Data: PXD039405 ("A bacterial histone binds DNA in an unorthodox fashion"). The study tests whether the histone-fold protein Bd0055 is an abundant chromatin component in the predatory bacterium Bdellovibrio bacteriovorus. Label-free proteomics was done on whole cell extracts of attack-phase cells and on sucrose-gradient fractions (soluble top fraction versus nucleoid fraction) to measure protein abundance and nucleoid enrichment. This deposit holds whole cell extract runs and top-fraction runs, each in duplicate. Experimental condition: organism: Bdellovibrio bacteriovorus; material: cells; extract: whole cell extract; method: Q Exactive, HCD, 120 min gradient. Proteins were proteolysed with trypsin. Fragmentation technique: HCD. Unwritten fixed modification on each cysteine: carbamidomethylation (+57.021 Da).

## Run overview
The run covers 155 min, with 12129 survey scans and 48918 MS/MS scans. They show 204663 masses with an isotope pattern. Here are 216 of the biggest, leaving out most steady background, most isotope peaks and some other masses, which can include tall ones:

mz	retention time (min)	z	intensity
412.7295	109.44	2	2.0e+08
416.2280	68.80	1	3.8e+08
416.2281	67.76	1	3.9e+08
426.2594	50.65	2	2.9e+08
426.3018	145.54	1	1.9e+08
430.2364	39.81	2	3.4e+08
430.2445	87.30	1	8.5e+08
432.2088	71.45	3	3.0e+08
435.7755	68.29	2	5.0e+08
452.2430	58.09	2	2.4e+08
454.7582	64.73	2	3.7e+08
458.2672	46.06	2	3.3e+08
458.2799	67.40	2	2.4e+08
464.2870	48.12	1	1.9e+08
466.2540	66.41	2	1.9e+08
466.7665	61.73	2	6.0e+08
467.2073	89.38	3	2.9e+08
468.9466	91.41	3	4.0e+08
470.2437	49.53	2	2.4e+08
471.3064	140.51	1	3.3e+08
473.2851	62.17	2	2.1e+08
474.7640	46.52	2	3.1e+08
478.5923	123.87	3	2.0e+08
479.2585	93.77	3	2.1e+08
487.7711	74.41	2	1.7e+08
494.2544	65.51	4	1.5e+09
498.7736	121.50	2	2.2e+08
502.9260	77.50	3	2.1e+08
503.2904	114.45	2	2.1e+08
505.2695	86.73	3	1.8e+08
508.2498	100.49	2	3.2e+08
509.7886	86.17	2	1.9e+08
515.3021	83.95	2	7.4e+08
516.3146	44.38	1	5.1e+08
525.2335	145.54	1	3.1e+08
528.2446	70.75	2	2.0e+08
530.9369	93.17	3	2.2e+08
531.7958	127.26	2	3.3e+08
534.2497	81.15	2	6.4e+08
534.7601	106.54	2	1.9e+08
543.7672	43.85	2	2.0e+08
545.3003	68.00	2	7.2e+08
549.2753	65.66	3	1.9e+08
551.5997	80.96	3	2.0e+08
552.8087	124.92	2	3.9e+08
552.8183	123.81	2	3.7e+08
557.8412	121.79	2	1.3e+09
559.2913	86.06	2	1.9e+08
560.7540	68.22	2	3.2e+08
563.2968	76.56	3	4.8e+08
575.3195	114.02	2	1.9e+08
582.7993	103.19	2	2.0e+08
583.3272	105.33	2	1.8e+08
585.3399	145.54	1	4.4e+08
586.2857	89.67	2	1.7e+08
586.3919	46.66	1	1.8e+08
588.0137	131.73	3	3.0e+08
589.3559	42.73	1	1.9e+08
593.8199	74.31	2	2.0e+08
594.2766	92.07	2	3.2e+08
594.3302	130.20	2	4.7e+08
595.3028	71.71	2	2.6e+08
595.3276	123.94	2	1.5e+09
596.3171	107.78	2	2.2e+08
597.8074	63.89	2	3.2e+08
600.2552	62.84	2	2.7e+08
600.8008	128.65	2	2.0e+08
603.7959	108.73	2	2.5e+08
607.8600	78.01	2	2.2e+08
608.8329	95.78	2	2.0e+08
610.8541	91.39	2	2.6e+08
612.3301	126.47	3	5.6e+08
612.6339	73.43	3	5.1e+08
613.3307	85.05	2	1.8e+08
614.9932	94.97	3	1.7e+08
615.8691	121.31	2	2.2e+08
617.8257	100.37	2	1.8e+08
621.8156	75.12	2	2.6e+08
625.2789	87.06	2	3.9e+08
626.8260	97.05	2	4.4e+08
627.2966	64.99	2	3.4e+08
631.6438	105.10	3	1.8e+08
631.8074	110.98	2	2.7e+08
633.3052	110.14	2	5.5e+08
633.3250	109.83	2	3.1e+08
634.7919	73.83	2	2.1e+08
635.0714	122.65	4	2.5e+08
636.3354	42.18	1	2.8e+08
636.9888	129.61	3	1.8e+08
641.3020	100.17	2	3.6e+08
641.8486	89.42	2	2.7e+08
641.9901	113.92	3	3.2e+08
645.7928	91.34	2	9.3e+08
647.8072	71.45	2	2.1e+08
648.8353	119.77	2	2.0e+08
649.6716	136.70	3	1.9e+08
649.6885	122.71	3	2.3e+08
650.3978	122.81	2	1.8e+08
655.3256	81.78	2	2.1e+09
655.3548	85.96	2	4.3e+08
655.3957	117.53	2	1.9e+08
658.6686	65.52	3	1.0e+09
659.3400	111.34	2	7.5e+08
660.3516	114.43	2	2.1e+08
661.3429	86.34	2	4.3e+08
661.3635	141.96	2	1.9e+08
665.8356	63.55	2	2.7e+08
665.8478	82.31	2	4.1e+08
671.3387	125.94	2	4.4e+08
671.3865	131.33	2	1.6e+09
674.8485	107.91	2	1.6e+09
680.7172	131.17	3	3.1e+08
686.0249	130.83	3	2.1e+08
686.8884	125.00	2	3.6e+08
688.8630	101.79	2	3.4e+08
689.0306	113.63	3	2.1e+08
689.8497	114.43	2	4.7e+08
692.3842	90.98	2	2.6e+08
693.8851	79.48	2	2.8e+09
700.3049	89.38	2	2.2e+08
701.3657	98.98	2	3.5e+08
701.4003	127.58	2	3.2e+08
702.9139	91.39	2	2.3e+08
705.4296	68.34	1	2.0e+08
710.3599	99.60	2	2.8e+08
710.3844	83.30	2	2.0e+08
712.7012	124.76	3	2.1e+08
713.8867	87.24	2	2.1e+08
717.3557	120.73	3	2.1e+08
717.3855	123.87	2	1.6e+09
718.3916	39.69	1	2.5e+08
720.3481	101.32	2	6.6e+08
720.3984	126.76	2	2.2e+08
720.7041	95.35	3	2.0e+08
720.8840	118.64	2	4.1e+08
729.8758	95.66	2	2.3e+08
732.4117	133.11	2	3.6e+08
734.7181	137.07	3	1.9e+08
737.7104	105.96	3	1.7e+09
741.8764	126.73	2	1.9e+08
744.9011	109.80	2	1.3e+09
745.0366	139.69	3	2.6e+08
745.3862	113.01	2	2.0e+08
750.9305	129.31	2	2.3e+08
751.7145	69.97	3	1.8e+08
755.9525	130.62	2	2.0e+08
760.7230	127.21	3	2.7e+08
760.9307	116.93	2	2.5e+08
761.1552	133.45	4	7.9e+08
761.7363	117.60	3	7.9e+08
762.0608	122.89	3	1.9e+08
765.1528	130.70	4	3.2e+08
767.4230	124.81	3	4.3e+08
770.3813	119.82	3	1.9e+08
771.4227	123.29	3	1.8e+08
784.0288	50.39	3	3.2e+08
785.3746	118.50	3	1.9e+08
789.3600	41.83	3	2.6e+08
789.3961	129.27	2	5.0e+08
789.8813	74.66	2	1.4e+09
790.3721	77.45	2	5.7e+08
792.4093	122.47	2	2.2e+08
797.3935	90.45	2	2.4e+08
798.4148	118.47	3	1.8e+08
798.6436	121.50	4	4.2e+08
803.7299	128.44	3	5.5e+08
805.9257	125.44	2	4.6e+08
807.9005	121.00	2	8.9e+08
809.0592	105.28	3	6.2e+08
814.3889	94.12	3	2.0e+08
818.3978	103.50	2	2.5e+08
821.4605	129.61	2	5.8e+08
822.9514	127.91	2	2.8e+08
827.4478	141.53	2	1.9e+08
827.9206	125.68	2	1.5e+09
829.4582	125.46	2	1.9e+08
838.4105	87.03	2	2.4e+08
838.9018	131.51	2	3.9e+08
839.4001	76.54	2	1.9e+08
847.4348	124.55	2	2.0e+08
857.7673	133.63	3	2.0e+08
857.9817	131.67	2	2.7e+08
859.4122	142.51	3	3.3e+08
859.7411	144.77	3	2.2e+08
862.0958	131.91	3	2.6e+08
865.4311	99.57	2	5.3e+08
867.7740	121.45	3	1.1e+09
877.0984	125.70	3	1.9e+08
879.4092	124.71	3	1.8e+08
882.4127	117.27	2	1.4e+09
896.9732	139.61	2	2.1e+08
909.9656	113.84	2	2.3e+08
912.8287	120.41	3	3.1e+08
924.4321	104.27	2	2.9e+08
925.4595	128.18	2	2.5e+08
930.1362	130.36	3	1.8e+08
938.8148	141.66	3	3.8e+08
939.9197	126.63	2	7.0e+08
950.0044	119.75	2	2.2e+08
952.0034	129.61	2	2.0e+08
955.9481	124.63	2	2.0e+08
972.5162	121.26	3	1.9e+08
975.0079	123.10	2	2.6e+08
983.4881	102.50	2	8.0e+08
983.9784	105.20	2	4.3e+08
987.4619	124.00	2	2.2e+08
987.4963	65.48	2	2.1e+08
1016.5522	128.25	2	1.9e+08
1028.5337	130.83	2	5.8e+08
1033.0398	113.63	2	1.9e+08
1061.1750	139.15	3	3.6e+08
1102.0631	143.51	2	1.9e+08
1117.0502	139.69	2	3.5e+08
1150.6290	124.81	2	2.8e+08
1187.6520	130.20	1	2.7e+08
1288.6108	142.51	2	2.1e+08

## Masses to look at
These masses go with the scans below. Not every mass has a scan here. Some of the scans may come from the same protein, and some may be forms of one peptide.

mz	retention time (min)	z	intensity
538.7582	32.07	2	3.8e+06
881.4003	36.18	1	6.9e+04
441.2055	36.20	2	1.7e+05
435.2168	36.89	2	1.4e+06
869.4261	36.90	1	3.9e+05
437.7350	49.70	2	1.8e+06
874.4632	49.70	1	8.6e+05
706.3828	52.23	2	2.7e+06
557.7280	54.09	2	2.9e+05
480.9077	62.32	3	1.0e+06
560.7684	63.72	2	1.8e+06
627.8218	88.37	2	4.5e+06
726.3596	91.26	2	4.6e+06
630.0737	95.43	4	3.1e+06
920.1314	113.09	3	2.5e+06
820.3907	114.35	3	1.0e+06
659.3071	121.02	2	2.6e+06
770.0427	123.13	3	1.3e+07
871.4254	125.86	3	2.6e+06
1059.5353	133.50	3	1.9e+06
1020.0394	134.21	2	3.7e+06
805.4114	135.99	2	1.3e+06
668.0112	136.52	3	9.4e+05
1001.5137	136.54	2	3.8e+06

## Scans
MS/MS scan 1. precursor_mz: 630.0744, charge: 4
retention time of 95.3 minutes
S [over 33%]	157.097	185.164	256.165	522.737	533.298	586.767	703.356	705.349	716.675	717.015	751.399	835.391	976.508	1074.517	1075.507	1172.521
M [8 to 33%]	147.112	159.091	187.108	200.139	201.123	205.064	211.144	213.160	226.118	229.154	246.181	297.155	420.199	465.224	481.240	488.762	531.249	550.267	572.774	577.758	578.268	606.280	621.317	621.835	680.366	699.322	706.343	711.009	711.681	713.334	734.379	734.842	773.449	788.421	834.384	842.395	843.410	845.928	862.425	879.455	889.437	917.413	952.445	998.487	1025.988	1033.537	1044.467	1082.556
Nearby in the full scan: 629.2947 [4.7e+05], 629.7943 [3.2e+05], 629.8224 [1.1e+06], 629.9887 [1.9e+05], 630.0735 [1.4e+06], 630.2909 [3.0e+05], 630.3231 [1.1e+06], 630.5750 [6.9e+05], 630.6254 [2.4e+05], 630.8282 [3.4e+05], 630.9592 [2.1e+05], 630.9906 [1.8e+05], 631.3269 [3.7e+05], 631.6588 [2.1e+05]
Peptide call: not identified

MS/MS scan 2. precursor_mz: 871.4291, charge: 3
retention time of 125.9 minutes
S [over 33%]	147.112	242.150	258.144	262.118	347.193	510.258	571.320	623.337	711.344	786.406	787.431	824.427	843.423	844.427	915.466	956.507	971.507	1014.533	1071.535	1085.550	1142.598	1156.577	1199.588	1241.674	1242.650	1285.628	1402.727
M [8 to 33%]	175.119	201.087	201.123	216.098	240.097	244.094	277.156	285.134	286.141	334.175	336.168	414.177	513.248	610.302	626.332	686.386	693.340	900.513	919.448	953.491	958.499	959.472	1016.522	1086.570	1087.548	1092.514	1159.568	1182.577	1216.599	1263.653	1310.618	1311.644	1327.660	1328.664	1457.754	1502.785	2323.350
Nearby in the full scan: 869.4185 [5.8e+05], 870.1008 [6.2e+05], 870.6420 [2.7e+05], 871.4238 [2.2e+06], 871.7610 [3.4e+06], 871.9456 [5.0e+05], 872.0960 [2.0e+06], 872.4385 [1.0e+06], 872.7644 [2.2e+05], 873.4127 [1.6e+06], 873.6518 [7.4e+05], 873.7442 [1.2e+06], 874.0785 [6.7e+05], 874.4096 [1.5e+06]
Peptide call: TPHFEVIFNAEQQDLGYLYAEK - near certain
Peak labels: y1 147.112, internal-AE 201.087, internal-QD-CO 216.098, internal-QD 244.094, y2-H2O 258.144, internal-FN 262.118, internal-YL 277.156, internal-HF 285.134, internal-DLG 286.141, internal-LGY 334.175, b3 336.168, y3 347.193, internal-HFE 414.177, y4 510.258, internal-HFEV 513.248, internal-PHFEV 610.302, y5 623.337, b6-H2O 693.340, b6 711.344, y6 786.406, b7 824.427, y7 843.423, y7 iso1 844.427, b8-H2O 953.491, y8 956.507, b8 971.507, y9 1071.535, b9 1085.550, b10 1156.577, y10-NH3 1182.577, y10 1199.588, b11 1285.628, y11-NH3 1310.618, y11 1327.660, y11 iso1 1328.664

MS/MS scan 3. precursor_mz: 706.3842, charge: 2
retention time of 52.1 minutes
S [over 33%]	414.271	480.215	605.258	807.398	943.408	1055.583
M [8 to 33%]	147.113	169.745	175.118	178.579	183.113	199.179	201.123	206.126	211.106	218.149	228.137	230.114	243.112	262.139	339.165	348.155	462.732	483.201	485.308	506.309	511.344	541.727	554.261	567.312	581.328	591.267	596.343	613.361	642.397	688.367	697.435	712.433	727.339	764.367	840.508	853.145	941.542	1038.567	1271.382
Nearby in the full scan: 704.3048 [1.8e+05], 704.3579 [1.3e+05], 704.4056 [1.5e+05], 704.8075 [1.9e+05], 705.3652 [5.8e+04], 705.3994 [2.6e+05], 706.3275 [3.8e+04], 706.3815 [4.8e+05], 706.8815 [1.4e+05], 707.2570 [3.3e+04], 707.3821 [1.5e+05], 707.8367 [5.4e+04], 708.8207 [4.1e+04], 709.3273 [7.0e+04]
Peptide call: unidentified

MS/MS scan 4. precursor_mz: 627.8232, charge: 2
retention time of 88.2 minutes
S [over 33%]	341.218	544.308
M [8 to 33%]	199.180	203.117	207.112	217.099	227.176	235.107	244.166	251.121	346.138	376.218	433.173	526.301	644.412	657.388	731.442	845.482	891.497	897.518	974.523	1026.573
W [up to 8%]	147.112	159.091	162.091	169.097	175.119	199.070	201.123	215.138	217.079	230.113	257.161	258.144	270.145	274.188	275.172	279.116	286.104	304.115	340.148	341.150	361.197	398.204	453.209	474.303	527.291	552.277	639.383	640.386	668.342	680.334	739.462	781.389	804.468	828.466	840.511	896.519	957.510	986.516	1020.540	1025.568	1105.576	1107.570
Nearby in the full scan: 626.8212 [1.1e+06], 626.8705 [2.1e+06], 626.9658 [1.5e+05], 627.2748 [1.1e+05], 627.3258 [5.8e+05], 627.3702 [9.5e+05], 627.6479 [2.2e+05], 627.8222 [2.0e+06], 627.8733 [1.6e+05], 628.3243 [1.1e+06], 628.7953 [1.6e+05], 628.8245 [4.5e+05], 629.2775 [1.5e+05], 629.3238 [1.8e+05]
Peptide call: FSESFIPATQK - near certain
Peak labels: y1 147.112, a2 207.112, b2-H2O 217.099, b2 235.107, y2-H2O 257.161, y2-NH3 258.144, internal-PAT 270.145, y2 275.172, internal-SES-H2O 286.104, internal-SES 304.115, b3-H2O 346.138, y3 376.218, internal-PATQ 398.204, b4-H2O 433.173, y5-H2O 526.301, y5-NH3 527.291, y5 544.308, y6-H2O 639.383, y6 657.388, y7 804.468, y8 891.497, y9 1020.540, y10 1107.570

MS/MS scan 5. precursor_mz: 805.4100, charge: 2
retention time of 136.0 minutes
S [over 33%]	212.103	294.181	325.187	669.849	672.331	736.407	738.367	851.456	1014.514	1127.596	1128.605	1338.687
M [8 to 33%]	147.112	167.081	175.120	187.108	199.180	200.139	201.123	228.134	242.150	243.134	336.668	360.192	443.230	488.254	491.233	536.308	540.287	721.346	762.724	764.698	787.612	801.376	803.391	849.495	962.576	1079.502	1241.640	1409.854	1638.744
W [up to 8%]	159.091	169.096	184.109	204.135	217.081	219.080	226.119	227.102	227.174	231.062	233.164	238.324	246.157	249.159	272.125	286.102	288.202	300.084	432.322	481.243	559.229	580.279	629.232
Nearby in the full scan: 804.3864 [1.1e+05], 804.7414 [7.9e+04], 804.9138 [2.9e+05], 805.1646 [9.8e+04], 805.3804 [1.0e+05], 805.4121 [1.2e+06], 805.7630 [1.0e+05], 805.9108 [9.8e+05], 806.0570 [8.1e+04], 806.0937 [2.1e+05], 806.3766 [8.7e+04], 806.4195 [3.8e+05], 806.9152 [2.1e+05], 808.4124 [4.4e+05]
Peptide call: N(deam)GVPNLYLSDLEFK - very likely
Peak labels: y1 147.112, b3 272.125, y2 294.181, internal-PNL 325.187, y4 536.308, y11++ 669.849, y6-NH3 721.346, y6 738.367, y7 851.456, y8 1014.514, y9 1127.596, y9 iso1 1128.605, y10 1241.640, y11 1338.687

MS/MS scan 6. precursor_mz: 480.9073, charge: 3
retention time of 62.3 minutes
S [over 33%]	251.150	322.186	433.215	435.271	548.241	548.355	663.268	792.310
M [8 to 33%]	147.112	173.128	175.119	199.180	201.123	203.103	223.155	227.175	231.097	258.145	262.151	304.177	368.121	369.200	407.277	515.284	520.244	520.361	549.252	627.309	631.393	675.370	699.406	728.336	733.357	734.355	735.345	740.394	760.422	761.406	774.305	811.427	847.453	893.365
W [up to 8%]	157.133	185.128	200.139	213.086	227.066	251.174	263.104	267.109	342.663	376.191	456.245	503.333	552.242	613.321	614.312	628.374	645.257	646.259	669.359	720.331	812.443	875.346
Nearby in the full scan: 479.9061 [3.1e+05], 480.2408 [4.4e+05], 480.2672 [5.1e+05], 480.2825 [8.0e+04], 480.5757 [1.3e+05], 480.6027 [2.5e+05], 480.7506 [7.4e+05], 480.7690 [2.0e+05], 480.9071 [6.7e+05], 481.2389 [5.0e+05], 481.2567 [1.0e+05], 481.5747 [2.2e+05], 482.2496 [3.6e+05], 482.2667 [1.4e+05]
Peptide call: HLALITEDDGNSR - near certain
Peak labels: internal-LA-CO 157.133, y1 175.119, internal-LA 185.128, internal-LI-CO 199.180, internal-TE-CO 203.103, internal-TE-H2O 213.086, a2 223.155, internal-LI 227.175, internal-TE 231.097, b2 251.150, y2 262.151, b3-H2O 304.177, b3 322.186, y3 376.191, a4 407.277, y4 433.215, b4 435.271, a5 520.361, y5 548.241, b5 548.355, b6-H2O 631.393, y6-H2O 645.257, y6 663.268, y7-H2O 774.305, y7 792.310, y8-H2O 875.346, y8 893.365
Probable co-eluting peptide: KLGESIAIDDHIK/3 at m/z 480.27, with y1 147.112, b5 515.284, y5 627.309, b7 699.406, y6 740.394, y7 811.427

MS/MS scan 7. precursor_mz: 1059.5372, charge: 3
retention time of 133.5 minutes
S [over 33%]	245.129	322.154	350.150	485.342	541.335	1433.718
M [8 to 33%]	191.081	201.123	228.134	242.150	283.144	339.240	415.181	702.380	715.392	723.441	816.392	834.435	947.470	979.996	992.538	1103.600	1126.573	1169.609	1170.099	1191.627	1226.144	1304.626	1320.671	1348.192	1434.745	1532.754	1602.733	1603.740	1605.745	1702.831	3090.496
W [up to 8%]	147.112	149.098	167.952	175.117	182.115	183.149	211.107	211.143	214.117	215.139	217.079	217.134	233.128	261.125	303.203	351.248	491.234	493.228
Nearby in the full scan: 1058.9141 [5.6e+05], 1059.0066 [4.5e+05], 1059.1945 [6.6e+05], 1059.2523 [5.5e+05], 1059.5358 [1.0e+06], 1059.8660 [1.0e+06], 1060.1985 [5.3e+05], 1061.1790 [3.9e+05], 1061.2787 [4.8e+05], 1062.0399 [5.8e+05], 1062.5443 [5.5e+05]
Peptide call: YWMPFISGSSSETGLVLEAQTSGFDPLKK as its M+1 isotope - likely; or YWMPFISGSSSETGLVIEAQTSGFDPLKK as its M+1 isotope - long shot
Mass alone cannot separate the I and L versions.
Peak labels, taking the likeliest candidate: y1 147.112, a2 322.154, internal-PLK 339.240, b2 350.150, internal-WMP 415.181, y4 485.342, y9 992.538, y23++ 1169.609, y11 1191.627, y24++ 1226.144, y12 1320.671, y26++ 1348.192

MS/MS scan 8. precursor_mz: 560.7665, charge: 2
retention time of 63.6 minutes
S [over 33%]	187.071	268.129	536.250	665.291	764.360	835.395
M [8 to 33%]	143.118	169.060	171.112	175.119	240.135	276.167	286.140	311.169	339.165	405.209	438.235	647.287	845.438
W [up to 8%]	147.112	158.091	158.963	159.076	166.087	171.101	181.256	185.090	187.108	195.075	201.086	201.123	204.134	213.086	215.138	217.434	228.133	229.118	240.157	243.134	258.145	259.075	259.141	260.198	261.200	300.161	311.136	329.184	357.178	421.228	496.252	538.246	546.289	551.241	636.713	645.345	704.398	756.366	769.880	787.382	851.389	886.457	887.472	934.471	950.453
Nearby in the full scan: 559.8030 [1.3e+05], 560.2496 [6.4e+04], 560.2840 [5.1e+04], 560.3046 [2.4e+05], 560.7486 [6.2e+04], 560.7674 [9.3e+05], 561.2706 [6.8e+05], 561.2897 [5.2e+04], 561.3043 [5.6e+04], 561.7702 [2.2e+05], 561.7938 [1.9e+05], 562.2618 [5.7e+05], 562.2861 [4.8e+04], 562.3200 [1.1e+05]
Peptide call: EGVAVEMETR - near certain
Peak labels: internal-VA-CO 143.118, y1-NH3 158.091, a2 159.076, b2-H2O 169.060, internal-VA 171.112, y1 175.119, b2 187.071, internal-VE-CO 201.123, internal-GVA 228.133, internal-VE 229.118, a3 258.145, y2-NH3 259.141, b3-H2O 268.129, y2 276.167, b3 286.140, a4 329.184, b4-H2O 339.165, b4 357.178, y3 405.209, b5-H2O 438.235, y9++ 496.252, y4 536.250, y5-H2O 647.287, y5 665.291, y6 764.360, y7 835.395, y8 934.471

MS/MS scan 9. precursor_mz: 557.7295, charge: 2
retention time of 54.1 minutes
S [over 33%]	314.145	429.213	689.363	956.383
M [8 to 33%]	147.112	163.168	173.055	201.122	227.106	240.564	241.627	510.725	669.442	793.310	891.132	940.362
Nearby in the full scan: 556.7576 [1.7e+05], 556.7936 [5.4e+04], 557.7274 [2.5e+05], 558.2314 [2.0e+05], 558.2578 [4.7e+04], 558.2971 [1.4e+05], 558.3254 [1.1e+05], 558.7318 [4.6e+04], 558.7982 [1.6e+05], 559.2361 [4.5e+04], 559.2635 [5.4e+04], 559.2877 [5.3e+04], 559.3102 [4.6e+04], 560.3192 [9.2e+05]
Peptide call: no confident match

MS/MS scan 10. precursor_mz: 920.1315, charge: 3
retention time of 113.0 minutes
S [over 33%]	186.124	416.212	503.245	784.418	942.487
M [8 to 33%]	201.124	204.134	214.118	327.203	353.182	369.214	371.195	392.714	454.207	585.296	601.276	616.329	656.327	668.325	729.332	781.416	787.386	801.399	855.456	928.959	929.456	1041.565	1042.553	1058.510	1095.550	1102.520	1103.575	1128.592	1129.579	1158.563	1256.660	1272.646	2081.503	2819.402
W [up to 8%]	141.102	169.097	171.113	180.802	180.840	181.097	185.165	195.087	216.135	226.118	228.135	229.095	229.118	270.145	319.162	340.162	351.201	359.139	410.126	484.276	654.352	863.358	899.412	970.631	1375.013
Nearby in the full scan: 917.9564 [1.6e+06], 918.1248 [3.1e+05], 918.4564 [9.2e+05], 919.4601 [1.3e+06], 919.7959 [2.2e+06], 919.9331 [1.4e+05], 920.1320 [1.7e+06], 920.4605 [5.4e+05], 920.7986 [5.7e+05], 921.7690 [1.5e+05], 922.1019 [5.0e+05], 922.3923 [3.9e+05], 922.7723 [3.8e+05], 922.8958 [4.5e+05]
Peptide call: EVSPTATITPQNNFQSVSAPAISPDGK as its M+2 isotope - very likely
Peak labels: internal-AP-CO 141.102, internal-AP 169.097, y2-H2O 186.124, a2 201.124, y2 204.134, internal-PQ 226.118, internal-NN 229.095, b2 229.118, internal-PTA 270.145, y3 319.162, internal-PQN 340.162, internal-PAIS 369.214, internal-PTAT 371.195, y8++ 392.714, y4 416.212, internal-PQNN 454.207, internal-PTATI 484.276, y5 503.245, internal-PQNNF 601.276, y6 616.329, b7-H2O 668.325, internal-PQNNFQ 729.332, b8-H2O 781.416, y8 784.418, y9 855.456, y18++ 928.959, y18++ iso1 929.456, y10 942.487, y11 1041.565, y12 1128.592

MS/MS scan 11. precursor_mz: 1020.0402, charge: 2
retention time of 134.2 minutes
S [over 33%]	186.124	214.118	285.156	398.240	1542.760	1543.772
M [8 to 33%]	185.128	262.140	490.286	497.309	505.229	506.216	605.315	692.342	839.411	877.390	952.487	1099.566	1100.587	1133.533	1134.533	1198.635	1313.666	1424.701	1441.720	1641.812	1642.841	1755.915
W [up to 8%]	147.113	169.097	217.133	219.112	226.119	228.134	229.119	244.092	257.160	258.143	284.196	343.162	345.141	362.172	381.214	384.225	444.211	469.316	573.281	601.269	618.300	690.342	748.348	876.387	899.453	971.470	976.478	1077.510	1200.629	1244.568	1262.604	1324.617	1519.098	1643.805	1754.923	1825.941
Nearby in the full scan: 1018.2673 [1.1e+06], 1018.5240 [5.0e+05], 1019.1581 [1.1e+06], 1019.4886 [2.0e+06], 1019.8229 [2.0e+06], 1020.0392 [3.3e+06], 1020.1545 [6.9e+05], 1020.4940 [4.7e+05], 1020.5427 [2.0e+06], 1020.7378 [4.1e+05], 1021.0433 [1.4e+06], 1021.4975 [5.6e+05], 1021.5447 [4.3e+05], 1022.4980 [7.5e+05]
Peptide call: NVALVTQDVFLFSDTIEK - near certain
Peak labels: y1 147.113, internal-AL 185.128, a2 186.124, b2 214.118, internal-QD 244.092, a3 257.160, y2-H2O 258.143, internal-VAL 284.196, b3 285.156, internal-QDV 343.162, internal-TQD 345.141, internal-DVF 362.172, b4-NH3 381.214, b4 398.240, internal-VTQD 444.211, a5 469.316, y4 490.286, b5 497.309, y5 605.315, y6 692.342, y7 839.411, y8 952.487, y9 1099.566, y10 1198.635, y11 1313.666, y12-NH3 1424.701, y12 1441.720, y13 1542.760, y13 iso1 1543.772, y15 1754.923, y16 1825.941

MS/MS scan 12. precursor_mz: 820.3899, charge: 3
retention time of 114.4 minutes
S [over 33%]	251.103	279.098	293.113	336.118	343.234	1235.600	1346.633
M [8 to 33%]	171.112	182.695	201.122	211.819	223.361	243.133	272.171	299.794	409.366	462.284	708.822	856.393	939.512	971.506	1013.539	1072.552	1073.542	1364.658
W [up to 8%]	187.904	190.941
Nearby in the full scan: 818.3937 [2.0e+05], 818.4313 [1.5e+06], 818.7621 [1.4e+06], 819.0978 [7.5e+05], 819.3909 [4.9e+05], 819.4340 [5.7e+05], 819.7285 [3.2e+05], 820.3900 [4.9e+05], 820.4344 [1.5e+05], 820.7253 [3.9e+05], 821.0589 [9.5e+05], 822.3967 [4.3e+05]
Peptide call: DYGVTGFEGGIQYTGDGYVHPVK - very likely
Peak labels: internal-GI 171.112, internal-VT 201.122, a2 251.103, b2 279.098, b3 336.118, y3 343.234, y4-H2O 462.284, y9 971.506, y10 1072.552, y11 1235.600, y12-NH3 1346.633

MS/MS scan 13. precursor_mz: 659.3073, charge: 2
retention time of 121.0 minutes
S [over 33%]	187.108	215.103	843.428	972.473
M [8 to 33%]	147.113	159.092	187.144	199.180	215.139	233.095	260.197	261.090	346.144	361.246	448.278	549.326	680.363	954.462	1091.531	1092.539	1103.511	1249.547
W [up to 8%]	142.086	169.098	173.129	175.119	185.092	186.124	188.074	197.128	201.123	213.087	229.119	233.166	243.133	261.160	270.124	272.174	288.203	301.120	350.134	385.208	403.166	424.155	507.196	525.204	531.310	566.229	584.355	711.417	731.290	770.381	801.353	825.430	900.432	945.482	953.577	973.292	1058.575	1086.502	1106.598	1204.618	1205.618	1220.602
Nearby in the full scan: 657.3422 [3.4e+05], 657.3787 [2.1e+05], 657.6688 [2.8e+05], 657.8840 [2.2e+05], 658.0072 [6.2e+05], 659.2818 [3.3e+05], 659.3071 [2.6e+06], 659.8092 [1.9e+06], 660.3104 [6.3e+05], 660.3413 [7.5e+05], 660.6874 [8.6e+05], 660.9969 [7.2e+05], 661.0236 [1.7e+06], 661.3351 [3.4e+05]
Peptide call: DVMEYMTSTIK - near certain
Peak labels: y1 147.113, a2 187.108, internal-TI-CO 187.144, internal-TI-H2O 197.128, b2 215.103, internal-TI 215.139, internal-MT 233.095, y2 260.197, internal-ME 261.090, b3 346.144, y3 361.246, internal-MEY 424.155, y4 448.278, internal-EYMT 525.204, y5-H2O 531.310, y5 549.326, y6 680.363, y7 843.428, y8-H2O 954.462, y8 972.473, y9 1103.511

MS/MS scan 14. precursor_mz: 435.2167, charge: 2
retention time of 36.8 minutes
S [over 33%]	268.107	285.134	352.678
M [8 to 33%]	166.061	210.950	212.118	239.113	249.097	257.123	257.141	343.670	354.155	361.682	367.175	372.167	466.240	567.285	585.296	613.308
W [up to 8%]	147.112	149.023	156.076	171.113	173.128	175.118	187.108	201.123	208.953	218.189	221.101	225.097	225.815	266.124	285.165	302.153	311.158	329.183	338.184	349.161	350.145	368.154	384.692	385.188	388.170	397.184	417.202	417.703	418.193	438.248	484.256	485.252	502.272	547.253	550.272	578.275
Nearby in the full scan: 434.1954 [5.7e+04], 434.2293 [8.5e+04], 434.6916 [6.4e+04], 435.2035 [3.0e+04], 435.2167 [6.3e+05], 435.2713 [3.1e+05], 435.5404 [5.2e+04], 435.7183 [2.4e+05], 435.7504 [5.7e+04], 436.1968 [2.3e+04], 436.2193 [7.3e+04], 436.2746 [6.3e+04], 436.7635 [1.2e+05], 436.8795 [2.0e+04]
Peptide call: FHSLQHT - near certain
Peak labels: internal-SL-CO 173.128, internal-SL 201.123, internal-HS 225.097, y2-H2O 239.113, y2 257.123, a2 257.141, internal-QH 266.124, b2 285.134, internal-SLQ 329.183, internal-HSL 338.184, y6-H2O++ 352.678, b3-H2O 354.155, y6++ 361.682, y3-H2O 367.175, y3-NH3 368.154, b3 372.167, y3 385.188, internal-HSLQ 466.240, b4 485.252, y5-H2O 567.285, y5 585.296, b5 613.308

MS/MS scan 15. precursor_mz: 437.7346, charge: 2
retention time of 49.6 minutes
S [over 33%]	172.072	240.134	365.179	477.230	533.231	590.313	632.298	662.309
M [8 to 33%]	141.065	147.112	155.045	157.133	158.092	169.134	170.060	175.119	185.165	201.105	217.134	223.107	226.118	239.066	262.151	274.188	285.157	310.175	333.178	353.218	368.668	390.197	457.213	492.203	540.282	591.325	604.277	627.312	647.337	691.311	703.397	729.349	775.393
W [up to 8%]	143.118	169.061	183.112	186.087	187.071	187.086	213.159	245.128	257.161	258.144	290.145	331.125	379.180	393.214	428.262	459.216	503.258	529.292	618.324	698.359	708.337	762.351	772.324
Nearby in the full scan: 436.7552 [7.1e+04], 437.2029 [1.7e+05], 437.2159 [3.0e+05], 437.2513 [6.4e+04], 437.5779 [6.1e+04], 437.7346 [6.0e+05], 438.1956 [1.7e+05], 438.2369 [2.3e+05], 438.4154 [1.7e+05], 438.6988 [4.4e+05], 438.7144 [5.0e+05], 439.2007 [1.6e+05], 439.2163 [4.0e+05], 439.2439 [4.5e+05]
Peptide call: GNLLSGGEK - near certain
Peak labels: y1 147.112, b2-NH3 155.045, b2 172.072, y4-NH3++ 187.086, a3 257.161, y2-H2O 258.144, b3 285.157, internal-SGGE 331.125, y3 333.178, y4 390.197, y5-H2O 459.216, y5 477.230, y6 590.313, y7 703.397

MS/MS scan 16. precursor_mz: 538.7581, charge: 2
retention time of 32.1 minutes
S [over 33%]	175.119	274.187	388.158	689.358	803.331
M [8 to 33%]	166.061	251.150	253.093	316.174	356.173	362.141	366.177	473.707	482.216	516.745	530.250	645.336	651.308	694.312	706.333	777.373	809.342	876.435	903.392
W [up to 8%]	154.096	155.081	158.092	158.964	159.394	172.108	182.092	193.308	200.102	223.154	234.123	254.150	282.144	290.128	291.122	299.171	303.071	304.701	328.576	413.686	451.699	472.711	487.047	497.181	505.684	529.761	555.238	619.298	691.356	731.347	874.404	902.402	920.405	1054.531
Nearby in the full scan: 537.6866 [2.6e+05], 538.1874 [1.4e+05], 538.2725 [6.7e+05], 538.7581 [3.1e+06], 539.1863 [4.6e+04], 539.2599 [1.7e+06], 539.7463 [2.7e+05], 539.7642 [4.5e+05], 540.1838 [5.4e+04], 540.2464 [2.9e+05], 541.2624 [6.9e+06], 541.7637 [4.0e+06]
Peptide call: none found

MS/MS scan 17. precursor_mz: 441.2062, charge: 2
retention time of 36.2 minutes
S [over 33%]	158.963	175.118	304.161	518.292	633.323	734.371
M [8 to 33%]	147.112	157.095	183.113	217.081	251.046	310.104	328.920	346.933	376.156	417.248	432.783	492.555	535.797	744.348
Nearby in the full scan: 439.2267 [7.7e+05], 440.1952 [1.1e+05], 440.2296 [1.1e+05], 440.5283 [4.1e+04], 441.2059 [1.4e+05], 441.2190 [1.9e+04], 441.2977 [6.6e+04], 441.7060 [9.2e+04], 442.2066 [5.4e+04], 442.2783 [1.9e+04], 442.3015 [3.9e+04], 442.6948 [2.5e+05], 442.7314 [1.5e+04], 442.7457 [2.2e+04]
Peptide call: M(ox)TDTIER - near certain
Peak labels: y1 175.118, internal-TD 217.081, y2 304.161, y3 417.248, y4 518.292, y5 633.323, y6 734.371

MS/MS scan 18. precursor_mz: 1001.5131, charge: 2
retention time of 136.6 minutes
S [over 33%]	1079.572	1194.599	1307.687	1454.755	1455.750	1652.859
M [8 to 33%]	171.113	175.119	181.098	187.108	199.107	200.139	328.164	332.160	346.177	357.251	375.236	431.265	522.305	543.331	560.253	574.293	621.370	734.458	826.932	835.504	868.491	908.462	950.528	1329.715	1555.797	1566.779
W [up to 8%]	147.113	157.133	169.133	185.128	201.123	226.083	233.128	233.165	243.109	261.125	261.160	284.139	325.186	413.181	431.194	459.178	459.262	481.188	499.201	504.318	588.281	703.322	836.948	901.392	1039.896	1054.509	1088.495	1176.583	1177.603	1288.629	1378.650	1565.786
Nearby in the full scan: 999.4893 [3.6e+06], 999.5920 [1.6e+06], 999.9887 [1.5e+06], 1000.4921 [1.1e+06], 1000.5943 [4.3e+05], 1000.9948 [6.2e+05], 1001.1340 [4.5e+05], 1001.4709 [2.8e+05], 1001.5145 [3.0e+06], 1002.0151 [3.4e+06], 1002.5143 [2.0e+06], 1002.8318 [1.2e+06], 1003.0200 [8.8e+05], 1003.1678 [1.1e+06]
Peptide call: VSYPTFLDEDTIVFSLR - near certain
Peak labels: internal-PT-CO 171.113, y1 175.119, internal-PT-H2O 181.098, b2 187.108, internal-PT 199.107, internal-SL 201.123, internal-YP-CO 233.128, internal-FL-CO 233.165, internal-YP 261.125, internal-FL 261.160, internal-PTF-H2O 328.164, b3-H2O 332.160, internal-PTF 346.177, y3 375.236, internal-PTFL 459.262, y4 522.305, y5 621.370, y6 734.458, y14++ 826.932, y7 835.504, y15++ 908.462, y8 950.528, y9 1079.572, y10-H2O 1176.583, y10 1194.599, y11 1307.687, y12 1454.755, y12 iso1 1455.750, y13 1555.797, y14 1652.859

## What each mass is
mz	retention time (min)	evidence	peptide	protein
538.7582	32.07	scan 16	unlabelled	-
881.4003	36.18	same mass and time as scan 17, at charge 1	M(ox)TDTIER	TolB protein (Q6MQ52)
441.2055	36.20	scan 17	M(ox)TDTIER	TolB protein (Q6MQ52)
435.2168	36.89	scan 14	FHSLQHT	ABC transporter (A0A1Z3NCP7)
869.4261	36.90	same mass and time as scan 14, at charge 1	FHSLQHT	ABC transporter (A0A1Z3NCP7)
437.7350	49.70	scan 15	GNLLSGGEK	ABC transporter (A0A1Z3NCP7)
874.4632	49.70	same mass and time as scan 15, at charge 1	GNLLSGGEK	ABC transporter (A0A1Z3NCP7)
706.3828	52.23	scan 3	unlabelled	-
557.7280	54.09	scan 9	unlabelled	-
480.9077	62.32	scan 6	HLALITEDDGNSR	TolB protein (Q6MQ52)
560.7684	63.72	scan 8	EGVAVEMETR	TolB protein (Q6MQ52)
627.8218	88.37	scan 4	FSESFIPATQK	TolB protein (Q6MQ52)
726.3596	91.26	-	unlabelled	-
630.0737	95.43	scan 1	unlabelled	-
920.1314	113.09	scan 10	EVSPTATITPQNNFQSVSAPAISPDGK as its M+2 isotope	TolB protein (Q6MQ52)
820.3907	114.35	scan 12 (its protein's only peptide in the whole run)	DYGVTGFEGGIQYTGDGYVHPVK	ordL (rests on one peptide)
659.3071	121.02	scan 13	DVMEYMTSTIK	ABC transporter (A0A1Z3NCP7)
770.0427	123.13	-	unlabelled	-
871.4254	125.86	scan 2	TPHFEVIFNAEQQDLGYLYAEK	TolB protein (Q6MQ52)
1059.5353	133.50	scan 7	YWMPFISGSSSETGLVLEAQTSGFDPLKK as its M+1 isotope (I or L uncertain)	TolB protein (Q6MQ52)
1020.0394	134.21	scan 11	NVALVTQDVFLFSDTIEK	ABC transporter (A0A1Z3NCP7)
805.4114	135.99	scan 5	N(deam)GVPNLYLSDLEFK	TolB protein (Q6MQ52)
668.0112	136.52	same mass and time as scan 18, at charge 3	VSYPTFLDEDTIVFSLR	TolB protein (Q6MQ52)
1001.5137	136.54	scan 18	VSYPTFLDEDTIVFSLR	TolB protein (Q6MQ52)

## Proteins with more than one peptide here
- Scans 2, 4, 5, 6, 7, 8, 10, 17 and 18: 9 peptides of TolB protein (Bd0632, Q6MQ52). These scans cover residues 41-62, 168-177, 294-333, 352-369, 474-490, 535-548 and 645-673 of its 984 residues.
- Scans 11, 13, 14 and 15: 4 peptides of ABC transporter (B9G79_17505, A0A1Z3NCP7). These scans cover residues 191-201, 411-428, 470-478 and 567-573 of its 573 residues.